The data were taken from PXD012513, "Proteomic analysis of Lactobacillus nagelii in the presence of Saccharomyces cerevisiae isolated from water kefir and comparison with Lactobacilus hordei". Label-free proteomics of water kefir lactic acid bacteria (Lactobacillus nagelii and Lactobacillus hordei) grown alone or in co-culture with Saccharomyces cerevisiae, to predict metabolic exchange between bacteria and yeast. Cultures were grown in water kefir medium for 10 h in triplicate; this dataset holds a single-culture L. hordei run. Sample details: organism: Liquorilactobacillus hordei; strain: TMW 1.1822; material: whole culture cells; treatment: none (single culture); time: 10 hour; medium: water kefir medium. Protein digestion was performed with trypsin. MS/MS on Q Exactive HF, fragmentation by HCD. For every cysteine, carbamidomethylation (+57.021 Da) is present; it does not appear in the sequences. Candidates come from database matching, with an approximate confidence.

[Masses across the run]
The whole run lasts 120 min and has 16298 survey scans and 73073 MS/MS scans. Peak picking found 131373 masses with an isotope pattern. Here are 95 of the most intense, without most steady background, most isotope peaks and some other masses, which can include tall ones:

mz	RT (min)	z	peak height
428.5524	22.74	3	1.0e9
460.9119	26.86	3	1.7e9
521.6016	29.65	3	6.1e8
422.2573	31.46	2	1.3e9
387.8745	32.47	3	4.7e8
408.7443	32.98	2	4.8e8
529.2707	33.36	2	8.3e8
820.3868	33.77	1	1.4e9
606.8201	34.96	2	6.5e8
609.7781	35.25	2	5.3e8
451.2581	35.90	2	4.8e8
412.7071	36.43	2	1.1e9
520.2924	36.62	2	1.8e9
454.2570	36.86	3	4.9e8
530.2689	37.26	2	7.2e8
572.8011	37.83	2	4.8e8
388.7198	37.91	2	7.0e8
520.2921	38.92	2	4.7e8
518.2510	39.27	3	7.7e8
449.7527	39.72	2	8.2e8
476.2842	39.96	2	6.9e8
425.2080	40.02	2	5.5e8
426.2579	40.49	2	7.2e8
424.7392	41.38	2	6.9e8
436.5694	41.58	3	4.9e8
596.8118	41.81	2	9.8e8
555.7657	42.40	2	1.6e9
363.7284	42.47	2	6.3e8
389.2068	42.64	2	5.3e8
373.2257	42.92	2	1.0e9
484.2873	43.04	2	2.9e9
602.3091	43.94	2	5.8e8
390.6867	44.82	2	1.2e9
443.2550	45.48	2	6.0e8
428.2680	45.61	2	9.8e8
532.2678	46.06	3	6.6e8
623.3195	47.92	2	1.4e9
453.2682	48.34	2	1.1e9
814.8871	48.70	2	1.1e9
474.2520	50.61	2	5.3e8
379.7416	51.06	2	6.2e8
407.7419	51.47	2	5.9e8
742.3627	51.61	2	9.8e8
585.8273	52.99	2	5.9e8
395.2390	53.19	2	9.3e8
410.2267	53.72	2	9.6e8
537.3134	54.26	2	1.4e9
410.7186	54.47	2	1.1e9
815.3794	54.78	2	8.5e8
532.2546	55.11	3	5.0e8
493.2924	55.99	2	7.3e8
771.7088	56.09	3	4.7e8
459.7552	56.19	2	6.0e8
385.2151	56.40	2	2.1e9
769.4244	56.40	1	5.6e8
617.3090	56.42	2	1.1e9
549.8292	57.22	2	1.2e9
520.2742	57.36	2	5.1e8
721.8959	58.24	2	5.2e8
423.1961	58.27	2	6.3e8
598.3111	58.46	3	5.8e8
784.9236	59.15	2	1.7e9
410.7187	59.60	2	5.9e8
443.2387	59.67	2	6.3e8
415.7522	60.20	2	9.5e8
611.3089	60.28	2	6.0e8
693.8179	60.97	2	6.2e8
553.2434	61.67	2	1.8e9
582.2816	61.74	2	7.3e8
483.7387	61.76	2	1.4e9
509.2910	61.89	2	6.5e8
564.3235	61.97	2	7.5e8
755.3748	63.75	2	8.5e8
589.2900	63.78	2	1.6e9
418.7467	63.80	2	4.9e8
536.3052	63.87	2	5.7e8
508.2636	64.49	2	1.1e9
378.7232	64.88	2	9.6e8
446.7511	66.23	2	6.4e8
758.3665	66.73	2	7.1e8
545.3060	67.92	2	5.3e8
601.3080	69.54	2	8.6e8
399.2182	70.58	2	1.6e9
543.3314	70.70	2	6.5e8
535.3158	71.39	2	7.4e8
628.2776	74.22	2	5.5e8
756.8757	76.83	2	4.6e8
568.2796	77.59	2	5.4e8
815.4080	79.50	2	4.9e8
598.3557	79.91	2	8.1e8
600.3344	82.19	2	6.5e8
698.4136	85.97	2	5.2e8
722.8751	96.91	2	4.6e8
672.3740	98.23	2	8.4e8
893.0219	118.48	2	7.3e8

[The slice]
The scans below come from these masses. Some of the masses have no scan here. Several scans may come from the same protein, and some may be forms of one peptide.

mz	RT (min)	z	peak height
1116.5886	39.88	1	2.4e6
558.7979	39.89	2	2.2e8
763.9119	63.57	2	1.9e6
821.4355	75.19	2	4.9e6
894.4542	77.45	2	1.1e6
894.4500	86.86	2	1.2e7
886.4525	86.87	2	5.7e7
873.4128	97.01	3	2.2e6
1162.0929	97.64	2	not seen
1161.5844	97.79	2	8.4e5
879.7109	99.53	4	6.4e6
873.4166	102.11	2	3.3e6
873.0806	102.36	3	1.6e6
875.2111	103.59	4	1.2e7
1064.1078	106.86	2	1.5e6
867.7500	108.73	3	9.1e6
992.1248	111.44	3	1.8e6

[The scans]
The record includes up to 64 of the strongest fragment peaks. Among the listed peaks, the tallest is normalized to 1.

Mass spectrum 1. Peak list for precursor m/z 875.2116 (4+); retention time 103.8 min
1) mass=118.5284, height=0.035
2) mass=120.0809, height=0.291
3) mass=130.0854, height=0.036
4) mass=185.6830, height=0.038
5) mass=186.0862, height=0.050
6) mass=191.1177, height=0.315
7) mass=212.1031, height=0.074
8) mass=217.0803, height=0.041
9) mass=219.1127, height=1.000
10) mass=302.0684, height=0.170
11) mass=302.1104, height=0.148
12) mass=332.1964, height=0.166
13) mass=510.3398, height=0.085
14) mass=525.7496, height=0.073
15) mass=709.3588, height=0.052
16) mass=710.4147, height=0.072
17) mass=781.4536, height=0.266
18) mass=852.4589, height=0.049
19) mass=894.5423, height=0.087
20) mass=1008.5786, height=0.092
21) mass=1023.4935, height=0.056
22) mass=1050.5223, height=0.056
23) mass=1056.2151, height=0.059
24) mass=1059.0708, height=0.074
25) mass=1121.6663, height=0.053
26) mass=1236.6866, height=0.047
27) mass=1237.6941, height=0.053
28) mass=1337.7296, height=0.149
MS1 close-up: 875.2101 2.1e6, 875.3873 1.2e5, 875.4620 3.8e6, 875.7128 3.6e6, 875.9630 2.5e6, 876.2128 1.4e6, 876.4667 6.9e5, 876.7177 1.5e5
Rank 1: FALPNSEIMIHQPLGGAQGQATDINIAAEHILK
Estimated probability: 90%
Lower-ranked matches: none in contention
Source protein: ATP-dependent Clp protease proteolytic subunit (clpP, A0A3S6QMX2, Liquorilactobacillus hordei)
Labelled peaks: 510.3398 (y(4)), 710.4147 (y(6)), 781.4536 (y(7)), 894.5423 (y(8)), 1008.5786 (y(9)), 1121.6663 (y(10)), 1236.6866 (y(11)), 1337.7296 (y(12)), 1059.0708 (y(21)++), 1056.2151 (y(30)+++), 219.1127 (b(2)), 332.1964 (b(3)), 130.0854 (y(1)-NH3), 852.4589 (y(16)-H2O++), 191.1177 (a(2)), 186.0862 (int(QG)), 212.1031 (int(PN)), 217.0803 (int(SE)), 120.0809 (immonium F), 1237.6941 (y(11) M+1)

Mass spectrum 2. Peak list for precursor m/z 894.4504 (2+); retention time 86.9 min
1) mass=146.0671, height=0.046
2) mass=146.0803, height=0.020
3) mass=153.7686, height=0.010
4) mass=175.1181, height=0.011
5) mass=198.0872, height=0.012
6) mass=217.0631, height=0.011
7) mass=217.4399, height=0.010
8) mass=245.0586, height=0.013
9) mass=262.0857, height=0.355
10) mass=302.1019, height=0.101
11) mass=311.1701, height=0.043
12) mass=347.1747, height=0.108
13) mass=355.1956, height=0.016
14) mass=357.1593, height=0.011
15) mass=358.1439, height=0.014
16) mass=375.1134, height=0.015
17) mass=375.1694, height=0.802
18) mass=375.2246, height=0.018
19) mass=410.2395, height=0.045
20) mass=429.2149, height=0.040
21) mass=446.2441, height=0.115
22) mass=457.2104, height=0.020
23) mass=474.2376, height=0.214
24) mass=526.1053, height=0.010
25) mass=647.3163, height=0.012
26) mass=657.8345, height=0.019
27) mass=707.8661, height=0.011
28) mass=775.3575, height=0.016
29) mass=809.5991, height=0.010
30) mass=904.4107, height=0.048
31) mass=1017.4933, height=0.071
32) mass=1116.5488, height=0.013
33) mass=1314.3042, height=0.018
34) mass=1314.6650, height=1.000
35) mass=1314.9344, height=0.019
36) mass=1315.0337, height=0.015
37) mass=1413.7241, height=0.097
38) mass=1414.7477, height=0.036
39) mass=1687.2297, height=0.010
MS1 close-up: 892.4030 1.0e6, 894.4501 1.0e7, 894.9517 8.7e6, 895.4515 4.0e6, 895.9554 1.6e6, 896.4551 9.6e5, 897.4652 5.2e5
Rank 1: M[+15.9949]NLVPTVIEQSAQGER
Estimated probability: 99%
Lower-ranked matches: none in contention
Source protein: ATP-dependent Clp protease proteolytic subunit (clpP, A0A3S6QMX2, Liquorilactobacillus hordei)
Labelled peaks: 175.1181 (y(1)), 647.3163 (y(6)), 775.3575 (y(7)), 904.4107 (y(8)), 1017.4933 (y(9)), 1116.5488 (y(10)), 1314.6650 (y(12)), 657.8345 (y(12)++), 1413.7241 (y(13)), 262.0857 (b(2)), 375.1694 (b(3)), 474.2376 (b(4)), 198.0872 (b(2)-CH4SO), 245.0586 (b(2)-NH3), 311.1701 (b(3)-CH4SO), 357.1593 (b(3)-H2O), 358.1439 (b(3)-NH3), 410.2395 (b(4)-CH4SO), 457.2104 (b(4)-NH3), 347.1747 (a(3)), 446.2441 (a(4))

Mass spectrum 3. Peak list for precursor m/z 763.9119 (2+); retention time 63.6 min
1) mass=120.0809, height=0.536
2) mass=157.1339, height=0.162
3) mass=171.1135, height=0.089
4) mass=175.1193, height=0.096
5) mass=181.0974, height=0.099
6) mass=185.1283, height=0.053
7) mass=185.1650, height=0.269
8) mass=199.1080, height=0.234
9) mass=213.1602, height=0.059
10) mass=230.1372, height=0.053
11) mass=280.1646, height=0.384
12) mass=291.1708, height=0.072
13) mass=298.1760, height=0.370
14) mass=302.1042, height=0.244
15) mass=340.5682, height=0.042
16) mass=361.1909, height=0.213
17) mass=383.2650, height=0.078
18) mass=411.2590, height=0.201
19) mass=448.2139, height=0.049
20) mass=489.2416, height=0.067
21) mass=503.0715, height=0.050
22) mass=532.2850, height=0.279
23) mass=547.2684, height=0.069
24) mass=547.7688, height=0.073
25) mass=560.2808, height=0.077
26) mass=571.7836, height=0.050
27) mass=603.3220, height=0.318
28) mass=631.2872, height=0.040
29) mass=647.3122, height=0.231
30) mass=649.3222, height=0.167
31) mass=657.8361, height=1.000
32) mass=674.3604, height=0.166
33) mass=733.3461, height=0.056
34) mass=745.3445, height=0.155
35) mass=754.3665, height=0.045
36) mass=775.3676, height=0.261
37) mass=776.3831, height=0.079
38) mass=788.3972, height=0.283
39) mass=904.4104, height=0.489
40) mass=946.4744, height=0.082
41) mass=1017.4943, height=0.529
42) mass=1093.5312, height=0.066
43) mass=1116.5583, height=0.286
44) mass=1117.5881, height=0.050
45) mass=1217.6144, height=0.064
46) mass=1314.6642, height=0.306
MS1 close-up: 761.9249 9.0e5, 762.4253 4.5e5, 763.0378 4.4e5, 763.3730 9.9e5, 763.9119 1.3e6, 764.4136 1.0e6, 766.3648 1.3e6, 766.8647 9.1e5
Relative to scan 2, the neutral mass is about 261.08 Da lighter. The peaks in common include scan 2's y(1), y(6), y(7), y(8), y(9), y(10), y(12) and y(12)++. Shifted by that mass: that scan's b(4) to 213.1602 (b(2) here).
Rank 1: LVPTVIEQSAQGER
Estimated probability: 99%
Lower-ranked matches: none in contention
Source protein: ATP-dependent Clp protease proteolytic subunit (clpP, A0A3S6QMX2, Liquorilactobacillus hordei)
Labelled peaks: 175.1193 (y(1)), 489.2416 (y(4)), 560.2808 (y(5)), 647.3122 (y(6)), 775.3676 (y(7)), 904.4104 (y(8)), 1017.4943 (y(9)), 1116.5583 (y(10)), 1217.6144 (y(11)), 1314.6642 (y(12)), 657.8361 (y(12)++), 213.1602 (b(2)), 411.2590 (b(4)), 649.3222 (y(12)-NH3++), 185.1650 (a(2)), 383.2650 (a(4)), 171.1135 (int(PT-CO)), 181.0974 (int(PT-H2O)), 199.1080 (int(PT)), 280.1646 (int(VPT-H2O)), 298.1760 (int(VPT))

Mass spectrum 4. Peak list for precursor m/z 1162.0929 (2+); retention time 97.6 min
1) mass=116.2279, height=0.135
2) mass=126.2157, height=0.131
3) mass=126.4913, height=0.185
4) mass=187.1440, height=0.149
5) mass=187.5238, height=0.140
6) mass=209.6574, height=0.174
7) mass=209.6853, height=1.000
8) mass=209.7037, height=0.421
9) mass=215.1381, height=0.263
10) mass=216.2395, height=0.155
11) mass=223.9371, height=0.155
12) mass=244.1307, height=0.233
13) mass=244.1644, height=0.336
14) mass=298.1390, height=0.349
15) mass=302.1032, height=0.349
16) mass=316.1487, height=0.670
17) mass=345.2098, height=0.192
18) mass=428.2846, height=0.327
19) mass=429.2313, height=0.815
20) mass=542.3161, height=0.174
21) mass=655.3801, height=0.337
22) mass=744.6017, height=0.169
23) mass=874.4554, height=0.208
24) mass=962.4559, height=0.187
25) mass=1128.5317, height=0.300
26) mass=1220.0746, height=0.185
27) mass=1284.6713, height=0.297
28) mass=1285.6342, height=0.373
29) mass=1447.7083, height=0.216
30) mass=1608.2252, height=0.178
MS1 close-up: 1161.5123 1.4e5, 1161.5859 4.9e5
Rank 1: DSIIIFNAYGVDTQEPNVTPK at M+2
Estimated probability: 90%
Lower-ranked matches: none in contention
Source protein: Signal peptidase I (BSQ49_10510, A0A3Q8CAD0, Liquorilactobacillus hordei)
Labelled peaks: 244.1644 (y(2)), 345.2098 (y(3)), 655.3801 (y(6)), 1128.5317 (y(10)), 1447.7083 (y(13)), 316.1487 (b(3)), 429.2313 (b(4)), 542.3161 (b(5)), 874.4554 (b(8)), 298.1390 (b(3)-H2O)

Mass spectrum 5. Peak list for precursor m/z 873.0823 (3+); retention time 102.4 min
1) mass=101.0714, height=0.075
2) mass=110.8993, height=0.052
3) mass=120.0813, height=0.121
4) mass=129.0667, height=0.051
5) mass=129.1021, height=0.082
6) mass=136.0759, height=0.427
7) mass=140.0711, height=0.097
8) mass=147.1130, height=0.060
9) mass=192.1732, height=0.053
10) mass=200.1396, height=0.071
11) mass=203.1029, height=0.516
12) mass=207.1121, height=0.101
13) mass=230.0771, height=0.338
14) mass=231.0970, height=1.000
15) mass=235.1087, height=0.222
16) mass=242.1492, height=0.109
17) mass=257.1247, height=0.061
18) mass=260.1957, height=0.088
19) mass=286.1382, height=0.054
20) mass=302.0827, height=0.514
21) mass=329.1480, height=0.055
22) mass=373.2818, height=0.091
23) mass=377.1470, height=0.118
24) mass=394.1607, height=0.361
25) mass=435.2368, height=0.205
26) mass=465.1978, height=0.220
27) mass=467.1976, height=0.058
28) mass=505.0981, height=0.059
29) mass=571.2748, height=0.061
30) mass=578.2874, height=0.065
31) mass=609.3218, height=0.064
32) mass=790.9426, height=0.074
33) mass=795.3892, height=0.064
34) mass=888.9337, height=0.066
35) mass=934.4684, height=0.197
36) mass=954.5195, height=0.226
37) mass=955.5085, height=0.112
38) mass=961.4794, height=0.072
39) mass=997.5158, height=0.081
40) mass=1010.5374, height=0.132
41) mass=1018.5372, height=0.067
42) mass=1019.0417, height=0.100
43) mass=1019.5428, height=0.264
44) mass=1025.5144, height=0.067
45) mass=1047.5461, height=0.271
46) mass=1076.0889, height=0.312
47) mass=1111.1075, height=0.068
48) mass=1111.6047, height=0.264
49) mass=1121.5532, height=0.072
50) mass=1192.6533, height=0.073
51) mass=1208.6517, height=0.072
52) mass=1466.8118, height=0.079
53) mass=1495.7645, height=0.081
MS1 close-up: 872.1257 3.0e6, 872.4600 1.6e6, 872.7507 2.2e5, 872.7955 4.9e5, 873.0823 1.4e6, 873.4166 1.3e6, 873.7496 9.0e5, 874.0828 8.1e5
Rank 1: DNFM[+15.9949]TAQQAVDYGLIDGIMENKK
Estimated probability: 90%
Lower-ranked matches: none in contention
Source protein: ATP-dependent Clp protease proteolytic subunit (clpP, A0A3S6QMX2, Liquorilactobacillus hordei)
Labelled peaks: 147.1130 (y(1)), 934.4684 (y(8)), 1047.5461 (y(9)), 609.3218 (y(11)++), 1495.7645 (y(13)), 961.4794 (y(17)++), 230.0771 (b(2)), 377.1470 (b(3)), 129.1021 (y(1)-H2O), 888.9337 (y(16)-NH3++), 286.1382 (int(AVD)), 467.1976 (int(FM[+15.9949]TA)), 101.0714 (immonium Q), 120.0813 (immonium F), 136.0759 (immonium Y)

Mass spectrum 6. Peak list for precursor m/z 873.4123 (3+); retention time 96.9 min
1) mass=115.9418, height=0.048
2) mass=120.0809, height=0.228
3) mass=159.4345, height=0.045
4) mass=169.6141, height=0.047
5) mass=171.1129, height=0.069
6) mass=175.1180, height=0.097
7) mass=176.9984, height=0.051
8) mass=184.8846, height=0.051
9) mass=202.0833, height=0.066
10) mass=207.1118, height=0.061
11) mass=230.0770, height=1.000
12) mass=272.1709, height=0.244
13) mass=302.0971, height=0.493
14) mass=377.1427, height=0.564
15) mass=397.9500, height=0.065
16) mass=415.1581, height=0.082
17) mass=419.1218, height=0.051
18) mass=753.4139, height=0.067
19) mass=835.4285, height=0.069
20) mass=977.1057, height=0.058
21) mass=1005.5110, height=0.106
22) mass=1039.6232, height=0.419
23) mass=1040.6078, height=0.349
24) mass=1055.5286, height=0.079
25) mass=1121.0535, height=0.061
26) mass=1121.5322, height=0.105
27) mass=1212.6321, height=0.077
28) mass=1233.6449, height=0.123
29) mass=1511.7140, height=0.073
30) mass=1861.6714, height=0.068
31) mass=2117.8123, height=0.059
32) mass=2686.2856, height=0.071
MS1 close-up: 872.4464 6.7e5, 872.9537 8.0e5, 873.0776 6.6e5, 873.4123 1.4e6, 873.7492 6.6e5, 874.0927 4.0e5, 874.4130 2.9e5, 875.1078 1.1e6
Rank 1: DNFMTAQQAVDYGLIDGIM[+15.9949]ENKK at M+1
Estimated probability: 90%
Lower-ranked matches: none in contention
Source protein: ATP-dependent Clp protease proteolytic subunit (clpP, A0A3S6QMX2, Liquorilactobacillus hordei)
Labelled peaks: 835.4285 (y(7)), 1233.6449 (y(11)), 1511.7140 (y(13)), 1055.5286 (y(19)++), 1121.0535 (y(20)++), 230.0770 (b(2)), 377.1427 (b(3)), 202.0833 (a(2)), 171.1129 (int(AV)), 120.0809 (immonium F)

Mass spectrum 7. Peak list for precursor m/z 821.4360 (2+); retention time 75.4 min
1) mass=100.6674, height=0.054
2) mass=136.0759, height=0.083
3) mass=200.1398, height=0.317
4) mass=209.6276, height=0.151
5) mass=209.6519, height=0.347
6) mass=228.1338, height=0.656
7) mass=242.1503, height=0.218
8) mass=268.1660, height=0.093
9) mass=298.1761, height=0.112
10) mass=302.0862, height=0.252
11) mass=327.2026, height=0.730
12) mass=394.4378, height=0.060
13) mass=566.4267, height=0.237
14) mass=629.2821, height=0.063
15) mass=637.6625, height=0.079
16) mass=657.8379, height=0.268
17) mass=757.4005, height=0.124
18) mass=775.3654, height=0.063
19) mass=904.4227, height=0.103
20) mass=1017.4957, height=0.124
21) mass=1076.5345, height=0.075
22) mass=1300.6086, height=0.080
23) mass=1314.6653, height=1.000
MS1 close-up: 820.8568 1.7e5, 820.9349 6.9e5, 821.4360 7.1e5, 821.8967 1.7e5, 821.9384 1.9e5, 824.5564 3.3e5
Rank 1: NLVPTVIEQSAQGER at M+1
Estimated probability: 90%
Lower-ranked matches: none in contention
Source protein: ATP-dependent Clp protease proteolytic subunit (clpP, A0A3S6QMX2, Liquorilactobacillus hordei)
Labelled peaks: 775.3654 (y(7)), 904.4227 (y(8)), 1017.4957 (y(9)), 1314.6653 (y(12)), 657.8379 (y(12)++), 228.1338 (b(2)), 327.2026 (b(3)), 200.1398 (a(2)), 298.1761 (int(VPT))

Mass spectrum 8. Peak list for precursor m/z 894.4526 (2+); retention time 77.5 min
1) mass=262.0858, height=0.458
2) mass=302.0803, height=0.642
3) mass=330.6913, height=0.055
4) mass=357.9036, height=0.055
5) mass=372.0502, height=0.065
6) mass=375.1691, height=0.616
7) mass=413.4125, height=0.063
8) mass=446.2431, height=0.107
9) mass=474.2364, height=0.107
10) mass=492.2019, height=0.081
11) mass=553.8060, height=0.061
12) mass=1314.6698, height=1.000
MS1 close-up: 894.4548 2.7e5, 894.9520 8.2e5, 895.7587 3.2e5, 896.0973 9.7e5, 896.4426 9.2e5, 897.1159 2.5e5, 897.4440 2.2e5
Same precursor as scan 2, but 9 min earlier. The peaks in common include that scan's b(2), b(3), b(4) and y(12).
Rank 1: M[+15.9949]NLVPTVIEQSAQGER
Estimated probability: 60%
Lower-ranked matches: other (confidence 40%)
Source protein: ATP-dependent Clp protease proteolytic subunit (clpP, A0A3S6QMX2, Liquorilactobacillus hordei), if the peptide is right
Labelled peaks: 1314.6698 (y(12)), 262.0858 (b(2)), 375.1691 (b(3)), 474.2364 (b(4)), 446.2431 (a(4))

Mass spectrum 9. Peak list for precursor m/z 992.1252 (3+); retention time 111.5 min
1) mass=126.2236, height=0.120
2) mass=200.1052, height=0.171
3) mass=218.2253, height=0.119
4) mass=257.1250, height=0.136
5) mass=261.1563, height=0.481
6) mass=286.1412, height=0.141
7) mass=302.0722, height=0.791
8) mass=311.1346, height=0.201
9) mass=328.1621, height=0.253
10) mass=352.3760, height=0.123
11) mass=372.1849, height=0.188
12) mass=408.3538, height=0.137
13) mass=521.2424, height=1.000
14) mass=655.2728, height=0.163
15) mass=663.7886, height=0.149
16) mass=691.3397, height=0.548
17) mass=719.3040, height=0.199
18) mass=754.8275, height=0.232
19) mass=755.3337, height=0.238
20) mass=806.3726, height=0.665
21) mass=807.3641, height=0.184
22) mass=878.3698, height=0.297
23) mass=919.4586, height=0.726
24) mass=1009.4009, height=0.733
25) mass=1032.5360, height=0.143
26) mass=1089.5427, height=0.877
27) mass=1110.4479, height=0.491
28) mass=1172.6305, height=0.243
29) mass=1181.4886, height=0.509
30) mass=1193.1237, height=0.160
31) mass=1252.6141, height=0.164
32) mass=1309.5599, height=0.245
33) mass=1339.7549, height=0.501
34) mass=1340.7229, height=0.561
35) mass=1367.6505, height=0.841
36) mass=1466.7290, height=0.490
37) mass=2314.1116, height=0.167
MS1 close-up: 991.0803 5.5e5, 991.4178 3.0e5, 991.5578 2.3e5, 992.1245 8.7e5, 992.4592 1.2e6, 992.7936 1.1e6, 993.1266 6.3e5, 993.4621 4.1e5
Rank 1: DTERDNFMTAQQAVDYGLIDGIMENK
Estimated probability: 99%
Lower-ranked matches: none in contention
Source protein: ATP-dependent Clp protease proteolytic subunit (clpP, A0A3S6QMX2, Liquorilactobacillus hordei)
Labelled peaks: 261.1563 (y(2)), 521.2424 (y(4)), 691.3397 (y(6)), 806.3726 (y(7)), 919.4586 (y(8)), 1032.5360 (y(9)), 1089.5427 (y(10)), 1252.6141 (y(11)), 1367.6505 (y(12)), 1466.7290 (y(13)), 878.3698 (b(7)), 1009.4009 (b(8)), 1110.4479 (b(9)), 1181.4886 (b(10)), 1309.5599 (b(11)), 655.2728 (b(11)++), 719.3040 (b(12)++), 754.8275 (b(13)++), 372.1849 (y(3)-H2O), 257.1250 (int(QQ)), 286.1412 (int(AVD)), 328.1621 (int(AQQ)), 755.3337 (b(13)++ M+1)

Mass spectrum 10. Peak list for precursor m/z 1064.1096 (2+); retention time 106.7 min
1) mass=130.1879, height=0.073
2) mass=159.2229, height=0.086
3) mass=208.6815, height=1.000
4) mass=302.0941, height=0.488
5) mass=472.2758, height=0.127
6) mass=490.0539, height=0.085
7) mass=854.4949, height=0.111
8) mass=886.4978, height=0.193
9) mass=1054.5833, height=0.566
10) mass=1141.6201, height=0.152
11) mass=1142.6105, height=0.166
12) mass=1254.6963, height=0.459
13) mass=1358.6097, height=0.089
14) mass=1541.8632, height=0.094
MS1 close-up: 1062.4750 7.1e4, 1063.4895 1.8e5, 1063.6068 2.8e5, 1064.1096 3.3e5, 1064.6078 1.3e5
Rank 1: SGTLILSTVLSPAPGVTLGTNK at M+1
Estimated probability: 90%
Lower-ranked matches: none in contention
Source protein: Signal peptidase I (BSQ49_10510, A0A3Q8CAD0, Liquorilactobacillus hordei)
Labelled peaks: 886.4978 (y(9)), 1054.5833 (y(11)), 1141.6201 (y(12)), 1254.6963 (y(13)), 1541.8632 (y(16)), 472.2758 (b(5)), 854.4949 (b(9)-H2O)

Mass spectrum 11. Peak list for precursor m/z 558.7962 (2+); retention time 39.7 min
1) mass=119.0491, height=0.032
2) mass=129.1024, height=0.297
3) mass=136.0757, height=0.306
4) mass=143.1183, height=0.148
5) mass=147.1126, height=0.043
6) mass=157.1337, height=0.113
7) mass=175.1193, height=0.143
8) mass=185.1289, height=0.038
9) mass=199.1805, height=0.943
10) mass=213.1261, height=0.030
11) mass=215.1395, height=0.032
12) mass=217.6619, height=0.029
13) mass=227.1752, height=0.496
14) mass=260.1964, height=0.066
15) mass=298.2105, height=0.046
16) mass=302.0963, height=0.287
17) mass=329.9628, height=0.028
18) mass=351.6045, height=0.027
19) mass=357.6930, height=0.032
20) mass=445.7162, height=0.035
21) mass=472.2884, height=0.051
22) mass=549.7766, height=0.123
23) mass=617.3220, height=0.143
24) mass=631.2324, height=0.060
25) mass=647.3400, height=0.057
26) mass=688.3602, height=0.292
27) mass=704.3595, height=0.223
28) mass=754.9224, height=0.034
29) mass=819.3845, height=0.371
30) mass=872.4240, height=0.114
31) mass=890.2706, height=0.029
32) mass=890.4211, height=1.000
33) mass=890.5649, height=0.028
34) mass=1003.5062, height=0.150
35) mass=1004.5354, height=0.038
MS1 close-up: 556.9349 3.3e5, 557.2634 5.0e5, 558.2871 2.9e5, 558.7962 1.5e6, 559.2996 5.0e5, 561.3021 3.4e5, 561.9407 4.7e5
Rank 1: ILADGSGQDIK
Estimated probability: 99%
Lower-ranked matches: none in contention
Source protein: ATP-dependent Clp protease proteolytic subunit (clpP, A0A3S6QMX2, Liquorilactobacillus hordei)
Labelled peaks: 147.1126 (y(1)), 260.1964 (y(2)), 647.3400 (y(6)), 704.3595 (y(7)), 819.3845 (y(8)), 890.4211 (y(9)), 445.7162 (y(9)++), 1003.5062 (y(10)), 227.1752 (b(2)), 298.2105 (b(3)), 129.1024 (y(1)-H2O), 199.1805 (a(2)), 157.1337 (int(LA-CO)), 185.1289 (int(LA))

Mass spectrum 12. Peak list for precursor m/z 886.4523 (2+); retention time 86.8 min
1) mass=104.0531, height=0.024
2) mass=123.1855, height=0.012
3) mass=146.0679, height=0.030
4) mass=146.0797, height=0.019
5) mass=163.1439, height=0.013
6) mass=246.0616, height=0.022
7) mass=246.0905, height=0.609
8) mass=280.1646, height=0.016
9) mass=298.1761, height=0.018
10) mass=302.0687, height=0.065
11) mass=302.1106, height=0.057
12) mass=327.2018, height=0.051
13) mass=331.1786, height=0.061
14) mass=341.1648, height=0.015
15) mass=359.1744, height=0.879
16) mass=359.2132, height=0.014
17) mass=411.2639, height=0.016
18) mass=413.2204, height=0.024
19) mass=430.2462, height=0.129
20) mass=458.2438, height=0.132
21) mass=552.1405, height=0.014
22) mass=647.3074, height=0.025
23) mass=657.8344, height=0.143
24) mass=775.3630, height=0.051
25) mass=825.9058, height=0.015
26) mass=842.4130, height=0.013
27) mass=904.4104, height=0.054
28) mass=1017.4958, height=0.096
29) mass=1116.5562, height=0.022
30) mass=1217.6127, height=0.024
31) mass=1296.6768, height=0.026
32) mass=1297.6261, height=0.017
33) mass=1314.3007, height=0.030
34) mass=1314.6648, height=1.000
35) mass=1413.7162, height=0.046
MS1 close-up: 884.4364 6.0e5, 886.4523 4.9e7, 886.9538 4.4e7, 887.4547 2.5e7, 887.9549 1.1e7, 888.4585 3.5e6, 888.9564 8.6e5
Relative to scan 2, this peptide measures about 16.00 Da lighter. Recurring here: scan 2's y(6), y(7), y(8), y(9), y(10), y(12) and y(12)++. Moved by the same mass: scan 2's b(2) to 246.0905, b(3) to 359.1744, b(4) to 458.2438.
Rank 1: MNLVPTVIEQSAQGER
Estimated probability: 99%
Lower-ranked matches: none in contention
Source protein: ATP-dependent Clp protease proteolytic subunit (clpP, A0A3S6QMX2, Liquorilactobacillus hordei)
Labelled peaks: 647.3074 (y(6)), 775.3630 (y(7)), 904.4104 (y(8)), 1017.4958 (y(9)), 1116.5562 (y(10)), 1217.6127 (y(11)), 1314.6648 (y(12)), 657.8344 (y(12)++), 246.0905 (b(2)), 359.1744 (b(3)), 458.2438 (b(4)), 1297.6261 (y(12)-NH3), 341.1648 (b(3)-H2O), 331.1786 (a(3)), 430.2462 (a(4)), 280.1646 (int(VPT-H2O)), 298.1761 (int(VPT)), 327.2018 (int(NLV)), 104.0531 (immonium M)

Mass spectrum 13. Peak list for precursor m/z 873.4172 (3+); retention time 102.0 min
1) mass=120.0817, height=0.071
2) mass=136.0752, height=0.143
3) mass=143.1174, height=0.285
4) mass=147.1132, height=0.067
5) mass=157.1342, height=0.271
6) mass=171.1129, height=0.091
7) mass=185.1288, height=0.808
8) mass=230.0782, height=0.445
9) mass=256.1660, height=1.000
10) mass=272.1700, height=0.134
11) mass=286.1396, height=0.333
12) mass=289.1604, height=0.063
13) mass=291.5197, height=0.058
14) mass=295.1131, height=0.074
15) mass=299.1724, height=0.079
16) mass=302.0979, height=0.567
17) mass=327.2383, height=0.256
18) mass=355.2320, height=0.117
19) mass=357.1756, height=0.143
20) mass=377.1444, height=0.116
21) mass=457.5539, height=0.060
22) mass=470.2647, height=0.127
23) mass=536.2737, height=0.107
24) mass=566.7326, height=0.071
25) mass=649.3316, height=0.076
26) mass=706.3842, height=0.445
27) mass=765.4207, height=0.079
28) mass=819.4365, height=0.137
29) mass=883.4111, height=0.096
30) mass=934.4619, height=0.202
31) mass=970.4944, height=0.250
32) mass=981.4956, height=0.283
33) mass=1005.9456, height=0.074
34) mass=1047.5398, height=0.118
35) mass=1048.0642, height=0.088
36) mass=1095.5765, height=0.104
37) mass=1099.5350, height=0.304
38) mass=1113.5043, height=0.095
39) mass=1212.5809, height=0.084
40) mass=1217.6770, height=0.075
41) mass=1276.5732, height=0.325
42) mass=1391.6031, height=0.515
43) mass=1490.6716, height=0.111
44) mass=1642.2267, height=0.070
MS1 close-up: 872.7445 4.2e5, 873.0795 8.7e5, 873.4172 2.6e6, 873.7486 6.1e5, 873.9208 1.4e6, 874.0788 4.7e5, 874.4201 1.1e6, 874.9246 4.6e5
Rank 1: DNFM[+15.9949]TAQQAVDYGLIDGIMENKK at M+1
Estimated probability: 90%
Lower-ranked matches: none in contention
Source protein: ATP-dependent Clp protease proteolytic subunit (clpP, A0A3S6QMX2, Liquorilactobacillus hordei)
Labelled peaks: 147.1132 (y(1)), 649.3316 (y(5)), 819.4365 (y(7)), 934.4619 (y(8)), 1047.5398 (y(9)), 1217.6770 (y(11)), 230.0782 (b(2)), 377.1444 (b(3)), 120.0817 (immonium F), 136.0752 (immonium Y)

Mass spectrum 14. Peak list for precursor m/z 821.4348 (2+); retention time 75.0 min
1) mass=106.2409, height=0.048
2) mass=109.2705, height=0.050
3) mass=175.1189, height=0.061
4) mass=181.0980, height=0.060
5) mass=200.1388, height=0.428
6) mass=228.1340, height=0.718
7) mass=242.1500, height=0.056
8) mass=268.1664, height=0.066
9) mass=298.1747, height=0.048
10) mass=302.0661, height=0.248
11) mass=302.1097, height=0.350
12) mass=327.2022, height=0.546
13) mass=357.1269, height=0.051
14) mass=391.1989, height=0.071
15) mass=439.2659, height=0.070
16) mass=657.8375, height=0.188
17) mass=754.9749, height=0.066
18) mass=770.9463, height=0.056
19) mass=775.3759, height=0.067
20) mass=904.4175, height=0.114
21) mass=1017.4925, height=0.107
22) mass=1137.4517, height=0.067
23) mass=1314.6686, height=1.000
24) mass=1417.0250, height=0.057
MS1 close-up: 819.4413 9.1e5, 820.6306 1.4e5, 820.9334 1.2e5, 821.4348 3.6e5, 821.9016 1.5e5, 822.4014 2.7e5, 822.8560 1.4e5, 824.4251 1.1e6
Rank 1: NLVPTVIEQSAQGER at M+1
Estimated probability: 90%
Lower-ranked matches: none in contention
Source protein: ATP-dependent Clp protease proteolytic subunit (clpP, A0A3S6QMX2, Liquorilactobacillus hordei)
Labelled peaks: 175.1189 (y(1)), 775.3759 (y(7)), 904.4175 (y(8)), 1017.4925 (y(9)), 1314.6686 (y(12)), 657.8375 (y(12)++), 228.1340 (b(2)), 327.2022 (b(3)), 200.1388 (a(2)), 298.1747 (int(VPT))

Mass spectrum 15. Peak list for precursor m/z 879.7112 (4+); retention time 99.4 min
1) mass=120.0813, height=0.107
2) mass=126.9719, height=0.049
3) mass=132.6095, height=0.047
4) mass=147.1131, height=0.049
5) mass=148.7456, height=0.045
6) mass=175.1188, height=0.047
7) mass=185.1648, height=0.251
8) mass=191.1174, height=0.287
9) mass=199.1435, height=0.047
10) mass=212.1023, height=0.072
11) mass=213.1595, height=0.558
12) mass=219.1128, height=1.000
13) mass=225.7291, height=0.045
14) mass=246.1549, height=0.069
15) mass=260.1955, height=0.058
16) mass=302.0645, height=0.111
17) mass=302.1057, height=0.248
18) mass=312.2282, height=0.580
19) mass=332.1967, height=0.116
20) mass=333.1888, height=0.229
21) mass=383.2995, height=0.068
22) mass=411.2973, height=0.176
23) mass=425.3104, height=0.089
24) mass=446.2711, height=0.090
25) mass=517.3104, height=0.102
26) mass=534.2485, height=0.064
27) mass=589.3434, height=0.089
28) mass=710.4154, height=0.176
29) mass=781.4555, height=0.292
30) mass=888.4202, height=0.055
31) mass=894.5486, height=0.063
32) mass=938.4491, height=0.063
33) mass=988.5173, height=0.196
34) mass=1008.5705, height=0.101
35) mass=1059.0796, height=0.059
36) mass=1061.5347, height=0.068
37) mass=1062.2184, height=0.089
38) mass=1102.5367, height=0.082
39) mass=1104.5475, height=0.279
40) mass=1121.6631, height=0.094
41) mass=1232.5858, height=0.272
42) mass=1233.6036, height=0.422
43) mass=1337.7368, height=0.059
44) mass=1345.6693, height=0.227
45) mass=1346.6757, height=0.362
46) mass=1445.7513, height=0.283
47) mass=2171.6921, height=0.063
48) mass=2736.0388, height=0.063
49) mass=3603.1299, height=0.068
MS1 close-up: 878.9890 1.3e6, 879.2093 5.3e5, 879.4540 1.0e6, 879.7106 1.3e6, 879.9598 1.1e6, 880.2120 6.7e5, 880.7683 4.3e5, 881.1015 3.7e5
Rank 1: FALPNSEIM[+15.9949]IHQPLGGAQGQATDINIAAEHILK at M+2
Estimated probability: 85%
Lower-ranked matches: other (confidence 15%)
Source protein: ATP-dependent Clp protease proteolytic subunit (clpP, A0A3S6QMX2, Liquorilactobacillus hordei)
Labelled peaks: 147.1131 (y(1)), 260.1955 (y(2)), 710.4154 (y(6)), 781.4555 (y(7)), 894.5486 (y(8)), 1008.5705 (y(9)), 1121.6631 (y(10)), 1337.7368 (y(12)), 1059.0796 (y(21)++), 1061.5347 (y(30)+++), 219.1128 (b(2)), 332.1967 (b(3)), 191.1174 (a(2)), 120.0813 (immonium F)

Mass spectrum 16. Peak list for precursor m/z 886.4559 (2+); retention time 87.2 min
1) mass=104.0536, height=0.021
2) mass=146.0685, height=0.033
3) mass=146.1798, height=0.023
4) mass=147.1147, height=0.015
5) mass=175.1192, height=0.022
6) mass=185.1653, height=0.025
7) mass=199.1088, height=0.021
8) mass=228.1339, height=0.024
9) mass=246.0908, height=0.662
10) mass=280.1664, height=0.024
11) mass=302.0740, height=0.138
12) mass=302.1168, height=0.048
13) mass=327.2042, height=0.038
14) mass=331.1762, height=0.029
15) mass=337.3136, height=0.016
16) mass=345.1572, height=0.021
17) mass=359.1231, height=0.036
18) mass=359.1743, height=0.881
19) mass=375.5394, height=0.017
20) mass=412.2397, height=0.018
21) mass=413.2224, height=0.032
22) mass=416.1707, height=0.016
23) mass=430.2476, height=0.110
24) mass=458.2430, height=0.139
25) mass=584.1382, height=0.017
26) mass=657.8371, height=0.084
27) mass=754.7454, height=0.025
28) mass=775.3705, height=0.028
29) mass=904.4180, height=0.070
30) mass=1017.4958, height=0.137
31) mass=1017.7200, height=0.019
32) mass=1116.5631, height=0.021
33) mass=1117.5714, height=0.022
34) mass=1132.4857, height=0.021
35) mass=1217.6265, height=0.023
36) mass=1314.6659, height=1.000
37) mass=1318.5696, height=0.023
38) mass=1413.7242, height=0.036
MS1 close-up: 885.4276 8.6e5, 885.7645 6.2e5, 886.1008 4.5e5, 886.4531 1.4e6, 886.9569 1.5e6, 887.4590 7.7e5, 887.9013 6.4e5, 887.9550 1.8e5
The same precursor as scan 12 and at about the same time. The peaks in common include scan 12's b(3), b(4), y(7), y(8), y(9), y(10), y(12) and y(12)++.
Rank 1: MNLVPTVIEQSAQGER
Estimated probability: 99%
Lower-ranked matches: none in contention
Source protein: ATP-dependent Clp protease proteolytic subunit (clpP, A0A3S6QMX2, Liquorilactobacillus hordei)
Labelled peaks: 175.1192 (y(1)), 775.3705 (y(7)), 904.4180 (y(8)), 1017.4958 (y(9)), 1116.5631 (y(10)), 1314.6659 (y(12)), 657.8371 (y(12)++), 1413.7242 (y(13)), 246.0908 (b(2)), 359.1743 (b(3)), 458.2430 (b(4)), 331.1762 (a(3)), 430.2476 (a(4)), 199.1088 (int(PT)), 228.1339 (int(NL)), 327.2042 (int(NLV)), 104.0536 (immonium M), 1117.5714 (y(10) M+1)

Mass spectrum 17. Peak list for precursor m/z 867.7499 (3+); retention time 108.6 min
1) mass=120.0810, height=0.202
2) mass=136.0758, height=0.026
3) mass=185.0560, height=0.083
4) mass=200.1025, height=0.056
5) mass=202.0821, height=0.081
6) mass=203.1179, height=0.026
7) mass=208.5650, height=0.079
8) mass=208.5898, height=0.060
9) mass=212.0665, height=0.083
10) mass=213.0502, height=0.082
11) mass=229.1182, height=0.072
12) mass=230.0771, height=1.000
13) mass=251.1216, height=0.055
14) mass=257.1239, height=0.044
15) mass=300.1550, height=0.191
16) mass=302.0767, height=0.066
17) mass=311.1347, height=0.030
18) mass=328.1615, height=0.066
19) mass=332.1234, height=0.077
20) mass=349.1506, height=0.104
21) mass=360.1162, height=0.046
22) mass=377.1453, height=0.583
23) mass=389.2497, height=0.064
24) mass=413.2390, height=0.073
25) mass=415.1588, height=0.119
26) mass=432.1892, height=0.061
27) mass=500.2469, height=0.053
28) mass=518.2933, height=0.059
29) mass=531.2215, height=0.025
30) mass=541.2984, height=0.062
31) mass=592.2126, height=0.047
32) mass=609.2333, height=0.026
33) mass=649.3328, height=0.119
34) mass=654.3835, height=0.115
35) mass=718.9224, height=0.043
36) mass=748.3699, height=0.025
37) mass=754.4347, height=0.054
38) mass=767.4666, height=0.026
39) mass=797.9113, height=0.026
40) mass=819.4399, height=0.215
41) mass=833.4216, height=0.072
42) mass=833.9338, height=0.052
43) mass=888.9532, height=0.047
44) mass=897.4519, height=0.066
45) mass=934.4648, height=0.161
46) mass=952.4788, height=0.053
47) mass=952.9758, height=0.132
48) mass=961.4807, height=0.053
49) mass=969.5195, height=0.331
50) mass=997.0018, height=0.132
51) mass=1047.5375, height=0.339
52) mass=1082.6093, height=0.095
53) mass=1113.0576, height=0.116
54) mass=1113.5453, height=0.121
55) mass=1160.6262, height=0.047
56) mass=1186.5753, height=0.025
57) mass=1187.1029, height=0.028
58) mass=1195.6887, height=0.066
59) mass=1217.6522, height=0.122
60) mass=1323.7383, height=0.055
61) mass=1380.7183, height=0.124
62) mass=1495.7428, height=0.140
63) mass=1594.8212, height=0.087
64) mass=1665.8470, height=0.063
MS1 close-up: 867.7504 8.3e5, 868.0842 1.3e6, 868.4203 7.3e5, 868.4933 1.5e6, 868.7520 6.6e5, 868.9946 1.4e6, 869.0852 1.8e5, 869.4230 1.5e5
Compared with scan 5, the neutral mass is about 16.00 Da lighter. Recurring here: scan 5's b(2), b(3), y(8), y(9), y(13) and y(17)++.
Rank 1: DNFMTAQQAVDYGLIDGIMENKK
Estimated probability: 99%
Lower-ranked matches: none in contention
Source protein: ATP-dependent Clp protease proteolytic subunit (clpP, A0A3S6QMX2, Liquorilactobacillus hordei)
Labelled peaks: 389.2497 (y(3)), 518.2933 (y(4)), 649.3328 (y(5)), 819.4399 (y(7)), 934.4648 (y(8)), 1047.5375 (y(9)), 1160.6262 (y(10)), 1217.6522 (y(11)), 1380.7183 (y(12)), 1495.7428 (y(13)), 748.3699 (y(13)++), 1594.8212 (y(14)), 797.9113 (y(14)++), 1665.8470 (y(15)), 833.4216 (y(15)++), 897.4519 (y(16)++), 961.4807 (y(17)++), 997.0018 (y(18)++), 1113.0576 (y(20)++), 1186.5753 (y(21)++), 230.0771 (b(2)), 377.1453 (b(3)), 609.2333 (b(5)), 888.9532 (y(16)-NH3++), 952.4788 (y(17)-H2O++), 952.9758 (y(17)-NH3++), 212.0665 (b(2)-H2O), 213.0502 (b(2)-NH3), 360.1162 (b(3)-NH3), 592.2126 (b(5)-NH3), 202.0821 (a(2)), 349.1506 (a(3)), 200.1025 (int(AQ)), 229.1182 (int(ID)), 257.1239 (int(QQ)), 328.1615 (int(AQQ)), 432.1892 (int(MTAQ)), 120.0810 (immonium F), 136.0758 (immonium Y)

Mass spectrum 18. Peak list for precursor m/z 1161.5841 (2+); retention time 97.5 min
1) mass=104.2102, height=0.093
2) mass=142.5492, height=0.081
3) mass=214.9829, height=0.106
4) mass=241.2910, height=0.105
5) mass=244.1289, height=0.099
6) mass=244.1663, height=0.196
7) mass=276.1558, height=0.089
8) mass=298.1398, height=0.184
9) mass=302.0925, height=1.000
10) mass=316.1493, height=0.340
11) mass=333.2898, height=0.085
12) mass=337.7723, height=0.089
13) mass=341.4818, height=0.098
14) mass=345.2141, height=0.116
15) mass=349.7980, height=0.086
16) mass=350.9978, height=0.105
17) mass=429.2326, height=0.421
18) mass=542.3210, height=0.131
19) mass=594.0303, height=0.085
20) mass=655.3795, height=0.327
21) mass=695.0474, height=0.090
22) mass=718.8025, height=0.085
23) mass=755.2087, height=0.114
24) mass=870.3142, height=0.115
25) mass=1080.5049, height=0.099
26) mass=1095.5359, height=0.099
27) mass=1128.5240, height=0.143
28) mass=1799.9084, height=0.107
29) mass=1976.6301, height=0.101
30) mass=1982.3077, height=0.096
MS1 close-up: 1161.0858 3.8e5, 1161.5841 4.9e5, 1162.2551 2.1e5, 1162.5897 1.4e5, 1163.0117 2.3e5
Rank 1: DSIIIFNAYGVDTQEPNVTPK at M+1
Estimated probability: 65%
Lower-ranked matches: DSIIIFN[+0.9840]AYGVDTQEPNVTPK (confidence 20%); other (confidence 15%)
Source protein: Signal peptidase I (BSQ49_10510, A0A3Q8CAD0, Liquorilactobacillus hordei)
Labelled peaks under the best match: 244.1663 (y(2)), 345.2141 (y(3)), 655.3795 (y(6)), 316.1493 (b(3)), 429.2326 (b(4)), 542.3210 (b(5)), 298.1398 (b(3)-H2O)

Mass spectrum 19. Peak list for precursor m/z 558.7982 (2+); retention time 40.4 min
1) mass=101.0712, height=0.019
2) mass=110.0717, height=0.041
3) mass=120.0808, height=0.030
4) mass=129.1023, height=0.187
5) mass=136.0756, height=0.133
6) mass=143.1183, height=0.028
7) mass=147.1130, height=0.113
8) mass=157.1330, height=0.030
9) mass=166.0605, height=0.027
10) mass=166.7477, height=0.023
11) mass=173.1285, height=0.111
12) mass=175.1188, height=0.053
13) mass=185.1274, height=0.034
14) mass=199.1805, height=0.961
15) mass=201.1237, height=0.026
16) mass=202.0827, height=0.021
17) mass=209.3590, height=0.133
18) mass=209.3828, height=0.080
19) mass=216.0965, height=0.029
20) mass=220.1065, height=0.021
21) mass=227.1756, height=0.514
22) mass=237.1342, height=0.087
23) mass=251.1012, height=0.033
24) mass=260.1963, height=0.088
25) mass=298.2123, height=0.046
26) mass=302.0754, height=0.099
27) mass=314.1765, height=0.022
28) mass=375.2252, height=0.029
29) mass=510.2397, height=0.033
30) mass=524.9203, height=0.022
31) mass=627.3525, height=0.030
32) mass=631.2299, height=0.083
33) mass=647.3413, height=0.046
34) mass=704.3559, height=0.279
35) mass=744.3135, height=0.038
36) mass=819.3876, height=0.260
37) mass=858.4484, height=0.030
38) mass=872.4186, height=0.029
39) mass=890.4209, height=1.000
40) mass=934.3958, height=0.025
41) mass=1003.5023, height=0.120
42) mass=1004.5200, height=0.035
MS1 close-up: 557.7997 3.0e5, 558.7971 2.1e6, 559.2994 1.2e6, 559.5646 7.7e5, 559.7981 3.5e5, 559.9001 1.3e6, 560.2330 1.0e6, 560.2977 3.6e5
The same precursor as scan 11. Shared peaks include scan 11's b(3), y(1), y(2), y(6), y(7), y(8), y(9) and y(10).
Rank 1: ILADGSGQDIK
Estimated probability: 99%
Lower-ranked matches: none in contention
Source protein: ATP-dependent Clp protease proteolytic subunit (clpP, A0A3S6QMX2, Liquorilactobacillus hordei)
Labelled peaks: 147.1130 (y(1)), 260.1963 (y(2)), 375.2252 (y(3)), 647.3413 (y(6)), 704.3559 (y(7)), 819.3876 (y(8)), 890.4209 (y(9)), 1003.5023 (y(10)), 227.1756 (b(2)), 298.2123 (b(3)), 129.1023 (y(1)-H2O), 872.4186 (y(9)-H2O), 199.1805 (a(2)), 157.1330 (int(LA-CO)), 185.1274 (int(LA)), 202.0827 (int(GSG)), 101.0712 (immonium Q)

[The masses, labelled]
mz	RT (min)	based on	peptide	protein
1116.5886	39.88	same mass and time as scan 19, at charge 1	ILADGSGQDIK	clpP
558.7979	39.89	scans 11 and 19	ILADGSGQDIK	clpP
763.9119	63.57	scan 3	LVPTVIEQSAQGER	clpP
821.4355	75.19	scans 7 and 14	NLVPTVIEQSAQGER at M+1	clpP
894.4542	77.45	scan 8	M[+15.9949]NLVPTVIEQSAQGER (uncertain)	clpP, if the peptide is right
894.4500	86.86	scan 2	M[+15.9949]NLVPTVIEQSAQGER	clpP
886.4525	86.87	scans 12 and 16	MNLVPTVIEQSAQGER	clpP
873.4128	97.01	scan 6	DNFMTAQQAVDYGLIDGIM[+15.9949]ENKK at M+1	clpP
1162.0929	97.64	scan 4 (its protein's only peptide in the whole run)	DSIIIFNAYGVDTQEPNVTPK at M+2	Signal peptidase I (A0A3Q8CAD0) (rests on one peptide)
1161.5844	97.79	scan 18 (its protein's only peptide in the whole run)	DSIIIFNAYGVDTQEPNVTPK at M+1 (uncertain)	Signal peptidase I (A0A3Q8CAD0) (rests on one peptide)
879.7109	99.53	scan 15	FALPNSEIM[+15.9949]IHQPLGGAQGQATDINIAAEHILK at M+2	clpP
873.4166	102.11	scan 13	DNFM[+15.9949]TAQQAVDYGLIDGIMENKK at M+1	clpP
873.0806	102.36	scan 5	DNFM[+15.9949]TAQQAVDYGLIDGIMENKK	clpP
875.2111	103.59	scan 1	FALPNSEIMIHQPLGGAQGQATDINIAAEHILK	clpP
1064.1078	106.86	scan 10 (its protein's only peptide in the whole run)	SGTLILSTVLSPAPGVTLGTNK at M+1	Signal peptidase I (A0A3Q8CAD0) (rests on one peptide)
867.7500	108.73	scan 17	DNFMTAQQAVDYGLIDGIMENKK	clpP
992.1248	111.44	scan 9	DTERDNFMTAQQAVDYGLIDGIMENK	clpP

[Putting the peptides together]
- Scans 1, 2, 3, 5, 6, 7, 9, 11, 12, 13, 14, 15, 16, 17 and 19: 7 peptides of ATP-dependent Clp protease proteolytic subunit (clpP, A0A3S6QMX2, Liquorilactobacillus hordei). These scans cover residues 1-16, 113-145, 153-163 and 168-194 of its 197 residues. Scan 8 may belong here too.
- Scans 4, 10 and 18: 2 peptides of Signal peptidase I (BSQ49_10510, A0A3Q8CAD0, Liquorilactobacillus hordei). These scans cover residues 60-80 and 122-143 of its 198 residues.